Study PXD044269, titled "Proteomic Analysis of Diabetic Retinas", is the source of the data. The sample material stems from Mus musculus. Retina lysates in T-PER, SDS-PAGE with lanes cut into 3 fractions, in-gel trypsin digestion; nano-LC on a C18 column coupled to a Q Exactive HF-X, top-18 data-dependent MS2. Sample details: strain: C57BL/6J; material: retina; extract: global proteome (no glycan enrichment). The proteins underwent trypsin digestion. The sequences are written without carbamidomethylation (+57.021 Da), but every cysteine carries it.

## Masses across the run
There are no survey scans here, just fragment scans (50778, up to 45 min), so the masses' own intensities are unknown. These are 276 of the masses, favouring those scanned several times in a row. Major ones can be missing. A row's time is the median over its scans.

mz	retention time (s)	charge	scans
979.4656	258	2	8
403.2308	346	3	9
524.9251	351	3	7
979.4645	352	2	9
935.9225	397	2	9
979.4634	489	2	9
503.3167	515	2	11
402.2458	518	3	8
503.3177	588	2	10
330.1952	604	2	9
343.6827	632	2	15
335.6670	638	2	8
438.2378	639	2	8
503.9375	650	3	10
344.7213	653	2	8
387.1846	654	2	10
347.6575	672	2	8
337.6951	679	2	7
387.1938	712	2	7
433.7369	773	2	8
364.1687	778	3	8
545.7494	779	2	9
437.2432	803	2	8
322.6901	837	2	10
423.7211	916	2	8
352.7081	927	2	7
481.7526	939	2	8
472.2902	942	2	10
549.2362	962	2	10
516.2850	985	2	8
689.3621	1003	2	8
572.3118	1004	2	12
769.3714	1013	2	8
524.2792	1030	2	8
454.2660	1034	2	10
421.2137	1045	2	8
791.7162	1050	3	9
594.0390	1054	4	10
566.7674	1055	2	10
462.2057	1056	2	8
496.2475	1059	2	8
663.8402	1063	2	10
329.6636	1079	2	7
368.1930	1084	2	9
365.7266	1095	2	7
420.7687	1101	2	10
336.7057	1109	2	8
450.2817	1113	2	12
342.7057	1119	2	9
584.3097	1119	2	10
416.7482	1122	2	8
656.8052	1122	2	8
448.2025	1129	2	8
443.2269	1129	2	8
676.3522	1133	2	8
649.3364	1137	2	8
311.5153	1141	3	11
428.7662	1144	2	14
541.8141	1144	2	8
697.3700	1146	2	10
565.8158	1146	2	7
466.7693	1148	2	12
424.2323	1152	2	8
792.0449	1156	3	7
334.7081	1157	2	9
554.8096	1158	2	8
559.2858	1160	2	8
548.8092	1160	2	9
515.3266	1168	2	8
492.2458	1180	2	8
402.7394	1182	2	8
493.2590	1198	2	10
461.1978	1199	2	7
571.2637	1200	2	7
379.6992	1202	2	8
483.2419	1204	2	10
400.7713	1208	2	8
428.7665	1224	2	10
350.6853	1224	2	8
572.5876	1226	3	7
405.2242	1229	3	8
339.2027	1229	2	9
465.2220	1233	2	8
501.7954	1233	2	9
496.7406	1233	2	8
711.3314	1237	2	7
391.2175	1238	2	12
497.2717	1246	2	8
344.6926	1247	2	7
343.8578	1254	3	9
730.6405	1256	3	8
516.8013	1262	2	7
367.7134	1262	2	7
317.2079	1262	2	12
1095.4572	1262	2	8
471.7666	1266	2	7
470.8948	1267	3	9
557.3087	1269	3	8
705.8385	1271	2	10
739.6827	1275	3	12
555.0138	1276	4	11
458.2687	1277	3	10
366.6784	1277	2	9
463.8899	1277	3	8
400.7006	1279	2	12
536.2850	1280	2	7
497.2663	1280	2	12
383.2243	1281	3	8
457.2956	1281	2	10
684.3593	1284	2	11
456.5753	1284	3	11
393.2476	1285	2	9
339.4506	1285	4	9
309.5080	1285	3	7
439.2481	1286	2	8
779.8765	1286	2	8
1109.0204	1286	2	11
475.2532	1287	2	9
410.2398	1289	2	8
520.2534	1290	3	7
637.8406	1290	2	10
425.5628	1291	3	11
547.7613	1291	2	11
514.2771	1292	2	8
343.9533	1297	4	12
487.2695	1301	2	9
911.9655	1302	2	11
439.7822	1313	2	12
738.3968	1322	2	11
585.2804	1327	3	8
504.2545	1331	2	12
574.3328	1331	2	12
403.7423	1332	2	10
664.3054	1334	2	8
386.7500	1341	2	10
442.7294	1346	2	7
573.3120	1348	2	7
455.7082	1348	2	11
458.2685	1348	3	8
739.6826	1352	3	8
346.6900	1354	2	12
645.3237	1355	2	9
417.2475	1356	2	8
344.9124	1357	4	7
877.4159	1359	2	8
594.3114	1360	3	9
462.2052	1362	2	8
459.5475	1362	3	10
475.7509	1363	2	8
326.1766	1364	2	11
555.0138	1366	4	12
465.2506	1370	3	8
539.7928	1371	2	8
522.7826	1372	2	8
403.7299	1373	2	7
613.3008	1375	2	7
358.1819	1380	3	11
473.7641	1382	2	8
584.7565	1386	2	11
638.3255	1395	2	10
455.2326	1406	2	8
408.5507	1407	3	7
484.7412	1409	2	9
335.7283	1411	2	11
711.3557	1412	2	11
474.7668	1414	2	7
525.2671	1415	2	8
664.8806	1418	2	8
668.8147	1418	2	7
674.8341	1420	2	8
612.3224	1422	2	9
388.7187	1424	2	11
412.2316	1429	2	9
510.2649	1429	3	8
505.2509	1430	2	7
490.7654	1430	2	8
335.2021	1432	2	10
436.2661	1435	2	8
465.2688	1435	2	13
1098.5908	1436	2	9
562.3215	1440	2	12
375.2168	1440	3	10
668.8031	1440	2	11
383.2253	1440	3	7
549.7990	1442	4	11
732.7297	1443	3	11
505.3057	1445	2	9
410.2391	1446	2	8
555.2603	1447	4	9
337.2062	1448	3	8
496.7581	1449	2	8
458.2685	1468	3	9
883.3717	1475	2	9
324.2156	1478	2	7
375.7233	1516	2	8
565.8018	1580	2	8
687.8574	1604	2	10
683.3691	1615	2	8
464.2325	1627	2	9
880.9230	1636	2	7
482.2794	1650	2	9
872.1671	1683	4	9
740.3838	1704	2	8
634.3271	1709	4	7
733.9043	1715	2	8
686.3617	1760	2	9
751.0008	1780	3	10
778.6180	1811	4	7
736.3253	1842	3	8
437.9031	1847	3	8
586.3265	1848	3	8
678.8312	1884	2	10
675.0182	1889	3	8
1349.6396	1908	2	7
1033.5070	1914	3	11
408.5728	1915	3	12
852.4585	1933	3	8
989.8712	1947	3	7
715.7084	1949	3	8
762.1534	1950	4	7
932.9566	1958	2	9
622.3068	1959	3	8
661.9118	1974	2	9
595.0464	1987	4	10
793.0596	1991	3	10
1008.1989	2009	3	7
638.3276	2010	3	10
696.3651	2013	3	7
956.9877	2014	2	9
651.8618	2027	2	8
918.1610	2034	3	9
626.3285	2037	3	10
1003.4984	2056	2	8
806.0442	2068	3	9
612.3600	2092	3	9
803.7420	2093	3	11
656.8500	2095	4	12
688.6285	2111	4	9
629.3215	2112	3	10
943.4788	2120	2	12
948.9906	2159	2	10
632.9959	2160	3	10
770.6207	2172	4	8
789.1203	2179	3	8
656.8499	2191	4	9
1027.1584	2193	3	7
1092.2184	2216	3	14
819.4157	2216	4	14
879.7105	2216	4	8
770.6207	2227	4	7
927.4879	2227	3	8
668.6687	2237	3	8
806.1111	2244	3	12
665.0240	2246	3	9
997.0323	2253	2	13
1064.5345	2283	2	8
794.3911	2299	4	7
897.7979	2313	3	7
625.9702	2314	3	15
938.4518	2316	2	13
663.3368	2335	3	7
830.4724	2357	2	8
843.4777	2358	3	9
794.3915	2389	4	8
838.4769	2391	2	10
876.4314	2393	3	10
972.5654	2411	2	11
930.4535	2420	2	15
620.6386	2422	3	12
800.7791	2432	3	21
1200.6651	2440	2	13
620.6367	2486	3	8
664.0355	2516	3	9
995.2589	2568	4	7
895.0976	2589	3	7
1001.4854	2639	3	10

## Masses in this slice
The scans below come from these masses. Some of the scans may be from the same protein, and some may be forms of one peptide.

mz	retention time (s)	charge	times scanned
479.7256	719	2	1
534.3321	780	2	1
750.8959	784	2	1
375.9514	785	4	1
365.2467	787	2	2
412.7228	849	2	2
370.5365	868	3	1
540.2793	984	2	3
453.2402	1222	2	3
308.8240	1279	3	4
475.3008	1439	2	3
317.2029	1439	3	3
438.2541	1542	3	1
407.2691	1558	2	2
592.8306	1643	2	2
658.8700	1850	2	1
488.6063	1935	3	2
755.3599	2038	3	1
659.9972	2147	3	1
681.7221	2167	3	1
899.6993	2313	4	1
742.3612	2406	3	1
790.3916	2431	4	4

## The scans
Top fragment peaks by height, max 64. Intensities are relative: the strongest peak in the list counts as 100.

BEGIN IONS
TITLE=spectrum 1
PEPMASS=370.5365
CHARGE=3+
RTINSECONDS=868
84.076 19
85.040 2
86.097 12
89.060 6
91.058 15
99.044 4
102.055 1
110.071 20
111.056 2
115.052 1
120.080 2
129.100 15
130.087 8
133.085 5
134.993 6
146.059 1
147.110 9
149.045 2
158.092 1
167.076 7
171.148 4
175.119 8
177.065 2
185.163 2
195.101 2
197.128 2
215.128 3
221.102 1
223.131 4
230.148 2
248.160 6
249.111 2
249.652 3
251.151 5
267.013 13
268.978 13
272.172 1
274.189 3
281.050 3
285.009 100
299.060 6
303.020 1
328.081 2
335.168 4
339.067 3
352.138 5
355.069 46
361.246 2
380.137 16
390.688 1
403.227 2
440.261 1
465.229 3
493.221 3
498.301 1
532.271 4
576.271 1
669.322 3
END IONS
Best candidate: VVLEHEEVR
Probability: 90%
Protein: Coatomer subunit gamma-1 (Copg1, Q9QZE5)
Ion assignments: 110.071 is imm. H; 86.097 is imm. L/I; 175.119 is y1; 171.148 is a2; 335.168 is y5(2+); 532.271 is y4; 274.189 is y2; 669.322 is y5; 403.227 is y3; 102.055 is imm. E; 390.688 is y6-H2O(2+); 158.092 is y1-NH3

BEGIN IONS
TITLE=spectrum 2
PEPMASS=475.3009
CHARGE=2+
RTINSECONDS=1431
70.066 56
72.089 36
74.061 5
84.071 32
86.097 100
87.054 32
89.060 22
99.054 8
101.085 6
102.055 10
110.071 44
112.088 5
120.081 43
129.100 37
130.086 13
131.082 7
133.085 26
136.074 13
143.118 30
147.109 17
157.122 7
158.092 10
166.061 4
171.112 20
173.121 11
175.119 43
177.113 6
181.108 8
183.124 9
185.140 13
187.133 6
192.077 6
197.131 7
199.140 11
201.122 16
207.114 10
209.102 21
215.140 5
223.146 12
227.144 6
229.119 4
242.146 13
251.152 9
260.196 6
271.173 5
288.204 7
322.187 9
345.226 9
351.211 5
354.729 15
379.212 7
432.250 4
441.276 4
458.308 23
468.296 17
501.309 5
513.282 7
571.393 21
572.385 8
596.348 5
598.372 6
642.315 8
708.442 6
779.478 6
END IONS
Best candidate: AVAHILGIR
Probability: 99%
Protein: Fatty acid synthase (Fasn, P19096)
Ion assignments: 86.097 is imm. L/I; 110.071 is imm. H; 175.119 is y1; 143.118 is a2; 458.308 is y4; 571.393 is y5; 171.112 is b2; 354.729 is y6(2+); 242.146 is b3; 158.092 is y1-NH3; 345.226 is y3; 322.187 is int(AHI); 288.204 is y2; 379.212 is b4; 779.478 is y7; 708.442 is y6; 271.173 is y2-NH3; 112.088 is imm. R-NH3; 351.211 is a4; 441.276 is y4-NH3

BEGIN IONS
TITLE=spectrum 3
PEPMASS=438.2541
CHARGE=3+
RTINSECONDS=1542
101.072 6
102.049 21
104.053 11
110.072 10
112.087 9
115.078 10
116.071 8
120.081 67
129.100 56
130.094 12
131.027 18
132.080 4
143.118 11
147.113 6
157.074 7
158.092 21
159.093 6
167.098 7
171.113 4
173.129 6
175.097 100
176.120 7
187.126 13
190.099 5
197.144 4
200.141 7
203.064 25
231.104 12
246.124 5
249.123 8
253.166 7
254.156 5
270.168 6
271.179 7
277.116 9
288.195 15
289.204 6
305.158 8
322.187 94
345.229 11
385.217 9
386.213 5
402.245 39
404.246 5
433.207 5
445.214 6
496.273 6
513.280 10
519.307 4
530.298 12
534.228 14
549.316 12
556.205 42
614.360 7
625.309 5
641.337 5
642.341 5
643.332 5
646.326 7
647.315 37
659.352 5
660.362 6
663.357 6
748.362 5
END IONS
Best candidate: KHLGTLNFGGIR
Probability: 90%
Protein: V-type proton ATPase 116 kDa subunit a 1 (Atp6v0a1, Q9Z1G4)
Ion assignments: 120.081 is imm. F; 402.245 is y4; 158.092 is y1-NH3; 549.316 is y5; 345.229 is y3; 513.280 is b10(2+); 110.072 is imm. H; 385.217 is y4-NH3; 112.087 is imm. R-NH3; 646.326 is y6-NH3; 271.179 is y2-NH3; 663.357 is y6; 519.307 is b5-H2O

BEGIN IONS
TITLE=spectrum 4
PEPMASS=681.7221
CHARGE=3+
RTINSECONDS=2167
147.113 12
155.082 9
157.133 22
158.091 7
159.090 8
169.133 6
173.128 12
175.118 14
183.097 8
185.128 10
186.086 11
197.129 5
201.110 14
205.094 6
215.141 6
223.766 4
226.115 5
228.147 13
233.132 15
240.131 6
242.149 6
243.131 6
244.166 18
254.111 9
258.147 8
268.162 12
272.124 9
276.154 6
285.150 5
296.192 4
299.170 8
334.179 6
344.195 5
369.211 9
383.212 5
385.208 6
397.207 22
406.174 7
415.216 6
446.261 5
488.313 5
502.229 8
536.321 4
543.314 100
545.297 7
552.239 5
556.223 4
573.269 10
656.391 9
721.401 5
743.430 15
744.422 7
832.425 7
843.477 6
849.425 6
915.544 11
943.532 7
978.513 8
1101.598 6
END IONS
Best candidate: ALNAGYILNGLTVSIPGLEK
Probability: 90%
Protein: Coatomer subunit gamma-1 (Copg1, Q9QZE5)
Ion assignments: 543.314 is y5; 157.133 is a2; 397.207 is int(PGLE); 743.430 is y7; 268.162 is int(IPG); 147.113 is y1; 185.128 is b2; 573.269 is b6-NH3; 656.391 is y6; 258.147 is y2-H2O; 299.170 is b3; 406.174 is int(NAGY); 943.532 is y9; 276.154 is y2; 446.261 is y4

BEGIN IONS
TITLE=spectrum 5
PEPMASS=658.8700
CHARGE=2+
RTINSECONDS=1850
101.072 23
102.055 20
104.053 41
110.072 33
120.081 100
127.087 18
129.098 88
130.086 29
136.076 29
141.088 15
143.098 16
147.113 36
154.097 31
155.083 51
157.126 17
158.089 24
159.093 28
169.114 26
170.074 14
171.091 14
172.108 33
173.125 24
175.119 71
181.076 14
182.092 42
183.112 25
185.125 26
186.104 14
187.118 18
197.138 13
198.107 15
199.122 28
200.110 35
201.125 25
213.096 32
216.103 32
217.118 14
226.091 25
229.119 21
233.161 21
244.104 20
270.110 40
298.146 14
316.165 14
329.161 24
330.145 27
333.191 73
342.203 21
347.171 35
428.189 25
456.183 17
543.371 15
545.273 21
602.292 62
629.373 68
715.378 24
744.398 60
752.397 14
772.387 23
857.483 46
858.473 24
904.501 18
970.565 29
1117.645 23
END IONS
Best candidate: QAFLLDVQNIR
Probability: 99%
Protein: Prominin-1 (Prom1, O54990)
Ion assignments: 120.081 is imm. F; 175.119 is y1; 629.373 is y5; 744.398 is y6; 857.483 is y7; 182.092 is b2-H2O; 347.171 is b3; 172.108 is a2; 970.565 is y8; 330.145 is b3-NH3; 329.161 is b3-H2O; 1117.645 is y9; 101.072 is a1; 342.203 is int(LLD)

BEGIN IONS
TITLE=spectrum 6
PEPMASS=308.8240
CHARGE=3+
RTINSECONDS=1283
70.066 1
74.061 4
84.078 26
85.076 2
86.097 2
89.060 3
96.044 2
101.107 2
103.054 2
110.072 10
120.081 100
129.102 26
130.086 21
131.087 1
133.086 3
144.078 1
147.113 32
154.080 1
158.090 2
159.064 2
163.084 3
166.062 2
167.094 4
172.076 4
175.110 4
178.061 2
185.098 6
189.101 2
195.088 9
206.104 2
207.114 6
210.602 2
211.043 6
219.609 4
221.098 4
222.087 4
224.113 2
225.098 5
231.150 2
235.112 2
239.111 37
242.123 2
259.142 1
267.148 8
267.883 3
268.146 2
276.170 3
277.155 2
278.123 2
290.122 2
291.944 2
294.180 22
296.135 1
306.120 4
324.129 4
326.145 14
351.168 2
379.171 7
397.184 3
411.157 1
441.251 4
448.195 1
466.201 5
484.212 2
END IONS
Best candidate: THSASFFK
Probability: 99%
Protein: D-dopachrome decarboxylase (Ddt, O35215)
Ion assignments: 120.081 is imm. F; 239.111 is b2; 147.113 is y1; 129.102 is y1-H2O; 294.180 is y2; 130.086 is y1-NH3; 326.145 is b3; 110.072 is imm. H; 379.171 is b4-H2O; 225.098 is int(HS); 466.201 is b5-H2O; 74.061 is y1(2+); 441.251 is y3; 397.184 is b4; 276.170 is y2-H2O; 484.212 is b5; 278.123 is int(HSA-H2O); 277.155 is y2-NH3; 101.107 is imm. K; 131.087 is y1-NH3+i; 296.135 is int(HSA)

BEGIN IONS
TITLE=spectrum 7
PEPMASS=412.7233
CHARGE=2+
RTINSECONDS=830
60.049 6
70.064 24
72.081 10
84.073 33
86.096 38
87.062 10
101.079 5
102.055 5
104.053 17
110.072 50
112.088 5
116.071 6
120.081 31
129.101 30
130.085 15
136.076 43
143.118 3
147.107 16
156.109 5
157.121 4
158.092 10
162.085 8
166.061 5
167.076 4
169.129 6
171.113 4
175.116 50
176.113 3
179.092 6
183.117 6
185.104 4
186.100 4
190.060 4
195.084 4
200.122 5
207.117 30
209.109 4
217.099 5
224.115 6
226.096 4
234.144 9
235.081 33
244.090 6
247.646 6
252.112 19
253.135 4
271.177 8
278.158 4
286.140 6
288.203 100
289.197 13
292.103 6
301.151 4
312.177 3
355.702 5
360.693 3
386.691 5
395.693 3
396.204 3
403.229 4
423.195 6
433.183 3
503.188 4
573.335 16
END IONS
Best candidate: NHGLDLR
Probability: 99%
Protein: Short-wave-sensitive opsin 1 (Opn1sw, P51491)
Ion assignments: 288.203 is y2; 175.116 is y1; 110.072 is imm. H; 86.096 is imm. L/I; 235.081 is b2-NH3; 252.112 is b2; 573.335 is y5; 158.092 is y1-NH3; 271.177 is y2-NH3; 292.103 is b3-NH3; 286.140 is int(GLD); 224.115 is a2; 112.088 is imm. R-NH3; 355.702 is y6(2+); 171.113 is int(GL); 403.229 is y3; 143.118 is int(GL-CO)

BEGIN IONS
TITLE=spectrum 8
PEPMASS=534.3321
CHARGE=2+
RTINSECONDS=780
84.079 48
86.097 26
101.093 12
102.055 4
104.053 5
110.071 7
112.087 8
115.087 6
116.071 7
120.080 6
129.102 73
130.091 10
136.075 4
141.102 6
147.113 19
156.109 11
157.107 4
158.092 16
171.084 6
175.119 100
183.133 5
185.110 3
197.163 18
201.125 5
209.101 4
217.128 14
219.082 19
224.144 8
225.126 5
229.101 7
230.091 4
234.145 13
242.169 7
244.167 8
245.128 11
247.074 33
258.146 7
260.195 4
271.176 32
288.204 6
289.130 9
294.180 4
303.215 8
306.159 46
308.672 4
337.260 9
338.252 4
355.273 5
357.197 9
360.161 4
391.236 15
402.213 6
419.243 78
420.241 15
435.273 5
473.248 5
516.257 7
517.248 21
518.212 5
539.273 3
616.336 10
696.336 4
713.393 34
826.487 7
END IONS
Best candidate: KLLPPSEKR
Probability: 98%
Protein: Heterogeneous nuclear ribonucleoprotein U-like protein 2 (Hnrnpul2, Q00PI9)
Ion assignments: 175.119 is y1; 84.079 is imm. K-NH3; 713.393 is y6; 86.097 is imm. L/I; 158.092 is y1-NH3; 616.336 is y5; 357.197 is y6(2+); 337.260 is b3-H2O; 303.215 is y2; 112.087 is imm. R-NH3; 826.487 is y7; 355.273 is b3; 102.055 is imm. E; 308.672 is y5(2+); 157.107 is y1-H2O

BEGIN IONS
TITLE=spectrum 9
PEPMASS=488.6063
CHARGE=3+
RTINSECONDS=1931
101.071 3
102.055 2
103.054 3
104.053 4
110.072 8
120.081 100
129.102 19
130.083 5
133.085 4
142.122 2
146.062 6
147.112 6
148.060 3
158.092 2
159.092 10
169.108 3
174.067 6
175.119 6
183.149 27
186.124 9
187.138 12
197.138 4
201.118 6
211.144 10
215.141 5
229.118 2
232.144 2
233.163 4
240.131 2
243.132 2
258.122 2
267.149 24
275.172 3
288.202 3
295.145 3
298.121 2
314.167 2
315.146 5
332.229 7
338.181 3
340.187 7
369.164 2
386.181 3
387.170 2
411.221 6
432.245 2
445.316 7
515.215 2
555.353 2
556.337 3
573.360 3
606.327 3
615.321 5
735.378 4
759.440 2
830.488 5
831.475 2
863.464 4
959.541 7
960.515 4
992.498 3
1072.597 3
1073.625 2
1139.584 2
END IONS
Best candidate: FFPLEAWQIGKK
Probability: 99%
Protein: D-dopachrome decarboxylase (Ddt, O35215)
Ion assignments: 120.081 is imm. F; 183.149 is int(PL-CO); 267.149 is a2; 129.102 is y1-H2O; 159.092 is imm. W; 211.144 is int(PL); 186.124 is int(GK); 332.229 is y3; 959.541 is y8; 445.316 is y4; 340.187 is int(PLE); 147.112 is y1; 411.221 is int(PLEA); 315.146 is int(WQ); 830.488 is y7; 101.071 is imm. Q; 386.181 is int(AWQ); 1072.597 is y9; 556.337 is y5-NH3; 295.145 is b2; 258.122 is int(AW); 759.440 is y6; 243.132 is int(LE); 102.055 is imm. E

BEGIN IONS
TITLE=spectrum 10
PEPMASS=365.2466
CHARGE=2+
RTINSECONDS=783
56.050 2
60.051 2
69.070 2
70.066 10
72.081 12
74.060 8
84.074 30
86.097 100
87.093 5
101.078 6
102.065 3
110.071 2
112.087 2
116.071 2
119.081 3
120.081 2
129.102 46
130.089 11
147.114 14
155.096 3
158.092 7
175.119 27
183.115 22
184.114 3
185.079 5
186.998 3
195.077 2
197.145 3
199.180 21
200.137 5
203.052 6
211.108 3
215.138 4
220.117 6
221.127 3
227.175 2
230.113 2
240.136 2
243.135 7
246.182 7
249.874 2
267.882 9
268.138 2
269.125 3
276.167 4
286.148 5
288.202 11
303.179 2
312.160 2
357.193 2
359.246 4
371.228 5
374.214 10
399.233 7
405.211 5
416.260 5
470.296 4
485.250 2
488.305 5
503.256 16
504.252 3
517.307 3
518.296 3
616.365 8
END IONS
Best candidate: KAAVALR via the M+1 peak
Probability: 90%
Protein: Ubiquitin carboxyl-terminal hydrolase 4 (Usp4, P35123)
Ion assignments: 86.097 is imm. L/I; 175.119 is y1; 183.115 is b2-NH3; 72.081 is imm. V; 288.202 is y2; 158.092 is y1-NH3; 200.137 is b2; 359.246 is y3; 112.087 is imm. R-NH3

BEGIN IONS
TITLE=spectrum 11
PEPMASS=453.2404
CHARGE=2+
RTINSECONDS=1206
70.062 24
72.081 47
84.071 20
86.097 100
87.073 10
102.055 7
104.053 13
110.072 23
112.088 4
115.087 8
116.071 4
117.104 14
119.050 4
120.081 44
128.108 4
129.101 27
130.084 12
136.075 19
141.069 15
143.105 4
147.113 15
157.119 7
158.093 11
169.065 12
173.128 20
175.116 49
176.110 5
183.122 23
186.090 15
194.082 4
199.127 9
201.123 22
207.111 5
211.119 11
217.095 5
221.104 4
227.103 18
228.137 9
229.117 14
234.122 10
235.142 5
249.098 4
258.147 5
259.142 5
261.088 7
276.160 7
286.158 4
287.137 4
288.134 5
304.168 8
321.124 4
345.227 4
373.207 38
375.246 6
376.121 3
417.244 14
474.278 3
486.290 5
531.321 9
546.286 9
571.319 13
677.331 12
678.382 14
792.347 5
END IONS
Best candidate: ANFSLPEK
Probability: 99%
Protein: Heterogeneous nuclear ribonucleoprotein U-like protein 2 (Hnrnpul2, Q00PI9)
Ion assignments: 86.097 is imm. L/I; 120.081 is imm. F; 373.207 is y3; 129.101 is y1-H2O; 70.062 is imm. P; 186.090 is b2; 147.113 is y1; 130.084 is y1-NH3; 158.093 is a2; 276.160 is y2; 102.055 is imm. E; 258.147 is y2-H2O; 486.290 is y4

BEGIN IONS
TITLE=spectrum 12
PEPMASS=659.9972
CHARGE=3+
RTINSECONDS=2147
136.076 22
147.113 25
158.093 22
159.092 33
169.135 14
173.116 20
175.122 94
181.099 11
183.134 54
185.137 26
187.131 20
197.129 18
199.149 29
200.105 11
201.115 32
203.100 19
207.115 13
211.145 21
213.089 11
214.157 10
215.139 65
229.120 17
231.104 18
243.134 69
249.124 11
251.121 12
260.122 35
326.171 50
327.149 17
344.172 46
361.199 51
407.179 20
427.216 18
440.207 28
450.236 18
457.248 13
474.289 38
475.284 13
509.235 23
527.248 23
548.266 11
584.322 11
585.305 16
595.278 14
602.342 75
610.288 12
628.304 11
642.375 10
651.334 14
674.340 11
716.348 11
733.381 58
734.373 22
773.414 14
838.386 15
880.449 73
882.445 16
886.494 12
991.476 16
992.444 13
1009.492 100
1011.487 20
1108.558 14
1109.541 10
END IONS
Best candidate: LETPLDNSVEFMQIWR
Probability: 99%
Protein: Secretagogin (Scgn, Q91WD9)
Ion assignments: 1009.492 is y7; 175.122 is y1; 602.342 is y4; 880.449 is y6; 243.134 is b2; 215.139 is a2; 733.381 is y5; 361.199 is y2; 326.171 is b3-H2O; 344.172 is y2-NH3; 474.289 is y3; 159.092 is imm. W; 527.248 is int(PLDNS); 158.093 is y1-NH3; 211.145 is int(PL); 427.216 is int(TPLD); 229.120 is int(LD); 991.476 is y7-H2O; 651.334 is b6-H2O; 1108.558 is y8; 716.348 is y5-NH3

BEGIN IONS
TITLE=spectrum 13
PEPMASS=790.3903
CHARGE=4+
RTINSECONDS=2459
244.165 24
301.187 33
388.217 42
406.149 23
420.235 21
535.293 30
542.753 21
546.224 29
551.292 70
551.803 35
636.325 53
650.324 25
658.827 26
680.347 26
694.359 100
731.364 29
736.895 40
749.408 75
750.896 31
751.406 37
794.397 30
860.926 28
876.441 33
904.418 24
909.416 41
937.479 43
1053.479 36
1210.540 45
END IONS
Best candidate: none found

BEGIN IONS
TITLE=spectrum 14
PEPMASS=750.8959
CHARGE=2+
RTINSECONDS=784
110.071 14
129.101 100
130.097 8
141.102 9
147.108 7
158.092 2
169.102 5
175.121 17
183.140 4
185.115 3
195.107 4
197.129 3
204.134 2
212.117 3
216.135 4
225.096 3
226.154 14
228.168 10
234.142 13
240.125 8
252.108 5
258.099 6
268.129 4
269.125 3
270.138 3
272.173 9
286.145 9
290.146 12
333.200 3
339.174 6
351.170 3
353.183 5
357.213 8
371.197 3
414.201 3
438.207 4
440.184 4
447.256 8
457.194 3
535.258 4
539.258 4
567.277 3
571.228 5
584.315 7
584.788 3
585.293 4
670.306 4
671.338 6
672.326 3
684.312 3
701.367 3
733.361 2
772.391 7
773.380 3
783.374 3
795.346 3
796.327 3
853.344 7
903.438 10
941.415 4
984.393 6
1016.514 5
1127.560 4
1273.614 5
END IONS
Best candidate: VKEQLMTSHNVSK
Probability: 99%
Protein: Secretagogin (Scgn, Q91WD9)
Ion assignments: 129.101 is y1-H2O; 110.071 is imm. H; 234.142 is y2; 228.168 is b2; 903.438 is y8; 447.256 is y4; 357.213 is b3; 772.391 is y7; 584.315 is y5; 671.338 is y6; 1016.514 is y9; 1273.614 is y11; 438.207 is int(SHNV); 440.184 is int(TSHN); 1127.560 is y10-NH3; 585.293 is b10(2+)+i; 216.135 is y2-H2O; 584.788 is b10(2+); 701.367 is y12(2+); 567.277 is y5-NH3

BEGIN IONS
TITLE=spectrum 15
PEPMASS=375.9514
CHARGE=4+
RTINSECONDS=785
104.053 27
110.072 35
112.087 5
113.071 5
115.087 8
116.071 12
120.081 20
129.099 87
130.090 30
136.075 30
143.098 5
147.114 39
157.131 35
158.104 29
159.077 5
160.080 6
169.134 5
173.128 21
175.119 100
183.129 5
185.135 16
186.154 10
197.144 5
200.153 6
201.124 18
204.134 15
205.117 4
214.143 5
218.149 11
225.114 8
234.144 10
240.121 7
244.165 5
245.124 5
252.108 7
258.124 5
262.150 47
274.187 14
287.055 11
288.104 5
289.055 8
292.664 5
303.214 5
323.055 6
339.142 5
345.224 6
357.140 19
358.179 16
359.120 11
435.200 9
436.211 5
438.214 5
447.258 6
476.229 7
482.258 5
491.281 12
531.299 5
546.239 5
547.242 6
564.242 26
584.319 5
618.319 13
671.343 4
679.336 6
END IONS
Same neutral mass as scan 14, in a different charge state and at about the same time. Recurring here: that scan's y2, y4, y5 and y6.
Best candidate: VKEQLMTSHNVSK
Probability: 90%
Protein: Secretagogin (Scgn, Q91WD9)
Ion assignments: 147.114 is y1; 110.072 is imm. H; 158.104 is y3-H2O(2+); 104.053 is imm. M; 234.144 is y2; 447.258 is y4; 584.319 is y5; 292.664 is y5(2+); 671.343 is y6

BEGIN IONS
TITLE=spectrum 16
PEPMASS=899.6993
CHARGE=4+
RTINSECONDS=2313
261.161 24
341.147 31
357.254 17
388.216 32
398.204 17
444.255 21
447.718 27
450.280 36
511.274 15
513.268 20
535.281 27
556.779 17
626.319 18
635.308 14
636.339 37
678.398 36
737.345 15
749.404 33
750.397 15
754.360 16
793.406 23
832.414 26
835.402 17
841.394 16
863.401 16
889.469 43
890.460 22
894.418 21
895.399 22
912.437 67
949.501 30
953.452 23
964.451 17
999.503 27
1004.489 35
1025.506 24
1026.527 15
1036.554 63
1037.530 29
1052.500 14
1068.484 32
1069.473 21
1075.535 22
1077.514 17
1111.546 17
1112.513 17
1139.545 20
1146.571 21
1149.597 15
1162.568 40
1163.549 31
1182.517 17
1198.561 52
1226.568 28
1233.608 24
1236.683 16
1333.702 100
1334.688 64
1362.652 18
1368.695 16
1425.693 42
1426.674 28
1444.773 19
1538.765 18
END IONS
Best candidate: TGALEGPEVDGFVKDMM(ox)ELVQPSISGVDLDKFR
Probability: 45%
Close rivals: TGALEGPEVDGFVKDM(ox)MELVQPSISGVDLDKFR (40%)
Protein: Secretagogin (Scgn, Q91WD9)
Ion assignments, taking the likeliest candidate: 1333.702 is y12; 1036.554 is y9; 1162.568 is y20(2+); 678.398 is y5; 450.280 is y3; 388.216 is y6-H2O(2+); 949.501 is y8; 793.406 is y6; 1146.571 is y31(3+); 626.319 is b7; 1362.652 is y24-H2O(2+); 737.345 is b8-H2O
Likely co-fragmented peptide: LPSNVDQSALSCSLSADGM(ox)LTFSGPK, charge 3, m/z 900.09; its peaks: 535.281 is y5; 912.437 is b9; 1226.568 is y12; 1426.674 is y14

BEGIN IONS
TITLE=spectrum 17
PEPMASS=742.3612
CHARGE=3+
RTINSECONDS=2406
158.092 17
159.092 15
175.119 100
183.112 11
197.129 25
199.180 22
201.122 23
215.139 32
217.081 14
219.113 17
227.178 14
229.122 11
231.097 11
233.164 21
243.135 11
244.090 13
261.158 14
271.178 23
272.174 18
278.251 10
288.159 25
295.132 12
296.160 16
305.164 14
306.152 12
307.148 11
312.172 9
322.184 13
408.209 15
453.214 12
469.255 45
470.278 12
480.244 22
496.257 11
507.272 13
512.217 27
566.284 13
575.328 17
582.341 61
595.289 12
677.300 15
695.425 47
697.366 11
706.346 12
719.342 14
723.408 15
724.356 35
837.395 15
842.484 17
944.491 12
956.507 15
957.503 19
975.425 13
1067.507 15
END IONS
Best candidate: ELASM(ox)FLSEDENFLLFFR via the M+1 peak
Probability: 90%
Protein: Secretagogin (Scgn, Q91WD9)
Ion assignments: 175.119 is y1; 582.341 is y4; 695.425 is y5; 469.255 is y3; 215.139 is a2; 842.484 is y6; 158.092 is y1-NH3; 296.160 is b3-H2O; 677.300 is b6-H2O; 305.164 is y2-NH3; 322.184 is y2; 243.135 is b2

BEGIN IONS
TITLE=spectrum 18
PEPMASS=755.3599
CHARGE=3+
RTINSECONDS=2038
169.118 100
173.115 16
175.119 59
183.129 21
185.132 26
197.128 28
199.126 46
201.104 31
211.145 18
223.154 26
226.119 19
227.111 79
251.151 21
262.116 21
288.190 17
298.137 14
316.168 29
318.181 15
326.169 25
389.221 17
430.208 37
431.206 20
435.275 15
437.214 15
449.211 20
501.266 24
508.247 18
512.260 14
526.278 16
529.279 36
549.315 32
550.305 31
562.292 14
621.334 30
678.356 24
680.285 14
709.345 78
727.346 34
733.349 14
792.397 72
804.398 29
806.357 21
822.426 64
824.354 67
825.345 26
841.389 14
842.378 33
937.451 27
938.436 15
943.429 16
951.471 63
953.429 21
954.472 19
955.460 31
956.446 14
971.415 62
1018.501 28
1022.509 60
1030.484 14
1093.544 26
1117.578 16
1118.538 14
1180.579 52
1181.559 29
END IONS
Best candidate: KYDADSSGFISAAELCNFLR
Probability: 99%
Protein: Secretagogin (Scgn, Q91WD9)
Ion assignments: 709.345 is y5; 822.426 is y6; 951.471 is y7; 971.415 is b9; 1022.509 is y8; 175.119 is y1; 1180.579 is y10; 549.315 is y4; 1093.544 is y9; 435.275 is y3; 318.181 is int(GFI); 680.285 is b6
Likely co-fragmented peptide: HIADLAGNPEVILPVPAFNVINGGSHAGNK, charge 4, m/z 756.16; its peaks: 251.151 is b2; 437.214 is b4; 621.334 is b6; 678.356 is b7; 727.346 is y8; 792.397 is b8; 841.389 is y9; 954.472 is y10; 1018.501 is b10

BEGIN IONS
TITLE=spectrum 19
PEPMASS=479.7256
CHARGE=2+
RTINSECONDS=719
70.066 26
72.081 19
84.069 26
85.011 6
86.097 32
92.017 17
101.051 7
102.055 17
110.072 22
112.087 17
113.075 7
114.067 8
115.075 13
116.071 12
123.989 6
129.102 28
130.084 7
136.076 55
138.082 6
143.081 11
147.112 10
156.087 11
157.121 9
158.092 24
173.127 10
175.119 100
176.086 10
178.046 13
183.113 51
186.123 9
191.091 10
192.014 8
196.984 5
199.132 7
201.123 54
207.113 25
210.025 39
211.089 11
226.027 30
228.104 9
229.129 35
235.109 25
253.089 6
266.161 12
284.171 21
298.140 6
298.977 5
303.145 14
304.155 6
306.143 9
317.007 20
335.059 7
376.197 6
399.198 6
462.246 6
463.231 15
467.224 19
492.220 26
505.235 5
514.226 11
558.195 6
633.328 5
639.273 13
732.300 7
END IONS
Best candidate: YRGDYER
Probability: 85%
Close rivals: anything else (15%)
Protein: Heterogeneous nuclear ribonucleoprotein U-like protein 2 (Hnrnpul2, Q00PI9)
Ion assignments: 175.119 is y1; 136.076 is imm. Y; 492.220 is b4; 158.092 is y1-NH3; 467.224 is y3; 112.087 is imm. R-NH3; 102.055 is imm. E; 303.145 is b2-NH3; 639.273 is y5

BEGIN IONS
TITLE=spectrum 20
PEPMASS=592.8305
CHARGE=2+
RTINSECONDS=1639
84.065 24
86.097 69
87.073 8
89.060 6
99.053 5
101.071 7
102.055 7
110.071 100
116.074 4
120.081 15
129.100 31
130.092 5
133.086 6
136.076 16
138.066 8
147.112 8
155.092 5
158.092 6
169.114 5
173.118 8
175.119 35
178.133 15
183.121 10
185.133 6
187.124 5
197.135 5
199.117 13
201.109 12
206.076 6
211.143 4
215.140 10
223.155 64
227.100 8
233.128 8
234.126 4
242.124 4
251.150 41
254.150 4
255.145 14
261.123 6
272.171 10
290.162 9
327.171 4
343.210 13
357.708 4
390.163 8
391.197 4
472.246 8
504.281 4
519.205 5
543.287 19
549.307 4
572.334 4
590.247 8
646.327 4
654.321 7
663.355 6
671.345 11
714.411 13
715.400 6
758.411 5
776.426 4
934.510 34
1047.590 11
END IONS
Best candidate: HLGTLNFGGIR
Probability: 99%
Protein: V-type proton ATPase 116 kDa subunit a 1 (Atp6v0a1, Q9Z1G4)
Ion assignments: 110.071 is imm. H; 86.097 is imm. L/I; 223.155 is a2; 251.150 is b2; 175.119 is y1; 934.510 is y9; 120.081 is imm. F; 1047.590 is y10; 215.140 is int(TL); 290.162 is b3-H2O; 158.092 is y1-NH3; 663.355 is y6; 776.426 is y7; 549.307 is y5; 646.327 is y6-NH3

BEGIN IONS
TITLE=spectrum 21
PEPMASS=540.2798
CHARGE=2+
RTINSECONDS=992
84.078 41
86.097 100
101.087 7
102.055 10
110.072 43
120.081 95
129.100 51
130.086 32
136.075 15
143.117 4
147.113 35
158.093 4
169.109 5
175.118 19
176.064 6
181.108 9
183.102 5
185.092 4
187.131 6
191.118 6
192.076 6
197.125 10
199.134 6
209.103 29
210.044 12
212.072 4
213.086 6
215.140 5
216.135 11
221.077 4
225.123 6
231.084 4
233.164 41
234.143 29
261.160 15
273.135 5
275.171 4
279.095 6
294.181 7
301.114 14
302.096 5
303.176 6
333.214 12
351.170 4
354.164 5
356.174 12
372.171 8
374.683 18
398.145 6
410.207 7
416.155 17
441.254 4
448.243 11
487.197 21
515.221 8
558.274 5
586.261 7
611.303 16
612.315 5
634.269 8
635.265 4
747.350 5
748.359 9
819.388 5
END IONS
Best candidate: IFAHYDVSK
Probability: 99%
Protein: Secretagogin (Scgn, Q91WD9)
Ion assignments: 86.097 is imm. L/I; 120.081 is imm. F; 110.072 is imm. H; 233.164 is a2; 147.113 is y1; 130.086 is y1-NH3; 234.143 is y2; 209.103 is int(AH); 487.197 is int(AHYD); 374.683 is y6(2+); 416.155 is int(HYD); 611.303 is y5; 136.075 is imm. Y; 261.160 is b2; 333.214 is y3; 356.174 is int(FAH); 448.243 is y4; 216.135 is y2-H2O; 748.359 is y6; 181.108 is int(AH-CO); 515.221 is int(HYDV); 410.207 is y7(2+); 279.095 is int(YD); 747.350 is b6; 819.388 is y7

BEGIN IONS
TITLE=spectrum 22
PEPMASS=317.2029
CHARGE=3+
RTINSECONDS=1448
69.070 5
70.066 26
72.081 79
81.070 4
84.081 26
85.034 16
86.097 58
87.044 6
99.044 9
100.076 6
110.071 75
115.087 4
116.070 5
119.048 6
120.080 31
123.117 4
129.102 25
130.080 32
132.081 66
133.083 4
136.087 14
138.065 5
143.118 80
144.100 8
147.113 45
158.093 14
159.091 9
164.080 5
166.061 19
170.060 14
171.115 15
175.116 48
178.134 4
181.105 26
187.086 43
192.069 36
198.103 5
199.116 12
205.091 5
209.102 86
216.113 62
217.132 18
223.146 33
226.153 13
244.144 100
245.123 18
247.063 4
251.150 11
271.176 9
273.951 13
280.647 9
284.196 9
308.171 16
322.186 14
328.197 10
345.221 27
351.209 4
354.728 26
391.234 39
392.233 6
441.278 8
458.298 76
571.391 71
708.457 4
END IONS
The same neutral mass as scan 2, in a different charge state and at about the same time. The peaks in common include scan 2's b2, y1, y3, y5, y6 and y6(2+).
Best candidate: AVAHILGIR
Probability: 99%
Protein: Fatty acid synthase (Fasn, P19096)
Ion assignments: 143.118 is a2; 72.081 is imm. V; 110.071 is imm. H; 571.391 is y5; 86.097 is imm. L/I; 175.116 is y1; 345.221 is y3; 181.105 is b4-H2O(2+); 354.728 is y6(2+); 308.171 is int(VAH); 171.115 is b2; 322.186 is int(AHI); 158.093 is y1-NH3; 328.197 is y3-NH3; 284.196 is int(ILG); 271.176 is y2-NH3; 441.278 is y4-NH3; 708.457 is y6

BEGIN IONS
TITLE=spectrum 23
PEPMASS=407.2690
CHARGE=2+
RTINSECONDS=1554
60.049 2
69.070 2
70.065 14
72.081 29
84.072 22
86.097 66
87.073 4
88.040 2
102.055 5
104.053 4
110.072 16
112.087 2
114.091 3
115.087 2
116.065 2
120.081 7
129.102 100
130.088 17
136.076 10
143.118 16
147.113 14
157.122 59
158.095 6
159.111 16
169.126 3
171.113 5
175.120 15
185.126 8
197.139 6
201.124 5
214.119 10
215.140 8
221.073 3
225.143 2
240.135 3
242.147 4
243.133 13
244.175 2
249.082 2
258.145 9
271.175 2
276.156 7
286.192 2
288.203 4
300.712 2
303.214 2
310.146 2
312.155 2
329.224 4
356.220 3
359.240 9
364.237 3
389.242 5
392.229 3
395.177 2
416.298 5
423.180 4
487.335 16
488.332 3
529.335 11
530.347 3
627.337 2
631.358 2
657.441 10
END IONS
Best candidate: LGLLGGKR
Probability: 30%
Close rivals: anything else (70%)
Protein: a variant or close relative of Chromodomain-helicase-DNA-binding protein 4 (Chd4, Q6PDQ2), if the peptide is right
Ion assignments: 86.097 is imm. L/I; 143.118 is a2; 175.120 is y1; 158.095 is y1-NH3; 171.113 is b2; 530.347 is y5; 286.192 is y2-NH3; 303.214 is y2; 112.087 is imm. R-NH3

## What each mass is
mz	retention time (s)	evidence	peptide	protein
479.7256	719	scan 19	YRGDYER	Hnrnpul2
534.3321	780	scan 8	KLLPPSEKR	Hnrnpul2
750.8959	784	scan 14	VKEQLMTSHNVSK	Scgn
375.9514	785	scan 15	VKEQLMTSHNVSK	Scgn
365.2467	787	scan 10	KAAVALR via the M+1 peak	Usp4
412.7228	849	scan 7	NHGLDLR	Opn1sw
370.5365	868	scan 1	VVLEHEEVR	Copg1
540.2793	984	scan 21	IFAHYDVSK	Scgn
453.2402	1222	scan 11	ANFSLPEK	Hnrnpul2
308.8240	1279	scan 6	THSASFFK	Ddt
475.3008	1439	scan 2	AVAHILGIR	Fasn
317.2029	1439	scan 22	AVAHILGIR	Fasn
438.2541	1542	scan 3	KHLGTLNFGGIR	Atp6v0a1
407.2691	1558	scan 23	LGLLGGKR (only a guess)	a variant or close relative of Chd4, if the peptide is right
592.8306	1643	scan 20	HLGTLNFGGIR	Atp6v0a1
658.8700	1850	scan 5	QAFLLDVQNIR	Prom1
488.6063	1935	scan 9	FFPLEAWQIGKK	Ddt
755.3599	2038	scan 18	KYDADSSGFISAAELCNFLR	Scgn
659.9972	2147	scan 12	LETPLDNSVEFMQIWR	Scgn
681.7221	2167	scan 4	ALNAGYILNGLTVSIPGLEK	Copg1
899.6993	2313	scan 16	TGALEGPEVDGFVKDMM(ox)ELVQPSISGVDLDKFR (site uncertain)	Scgn
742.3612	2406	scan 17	ELASM(ox)FLSEDENFLLFFR via the M+1 peak	Scgn
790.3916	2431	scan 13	unknown	-

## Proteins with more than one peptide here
- Scans 1 and 4: 2 peptides of Coatomer subunit gamma-1 (Copg1, Q9QZE5). These scans cover residues 480-488 and 541-560 of its 874 residues.
- Scans 3 and 20: 2 peptides of V-type proton ATPase 116 kDa subunit a 1 (Atp6v0a1, Q9Z1G4). These scans cover residues 674-685 of its 839 residues.
- Scans 6 and 9: 2 peptides of D-dopachrome decarboxylase (Ddt, O35215). These scans cover residues 76-83 and 100-111 of its 118 residues.
- Scans 8, 11 and 19: 3 peptides of Heterogeneous nuclear ribonucleoprotein U-like protein 2 (Hnrnpul2, Q00PI9). These scans cover residues 592-599, 629-637 and 692-698 of its 745 residues.
- Scans 12, 14, 15, 16, 17, 18 and 21: 6 peptides of Secretagogin (Scgn, Q91WD9). These scans cover residues 62-74, 82-135 and 205-246 of its 276 residues.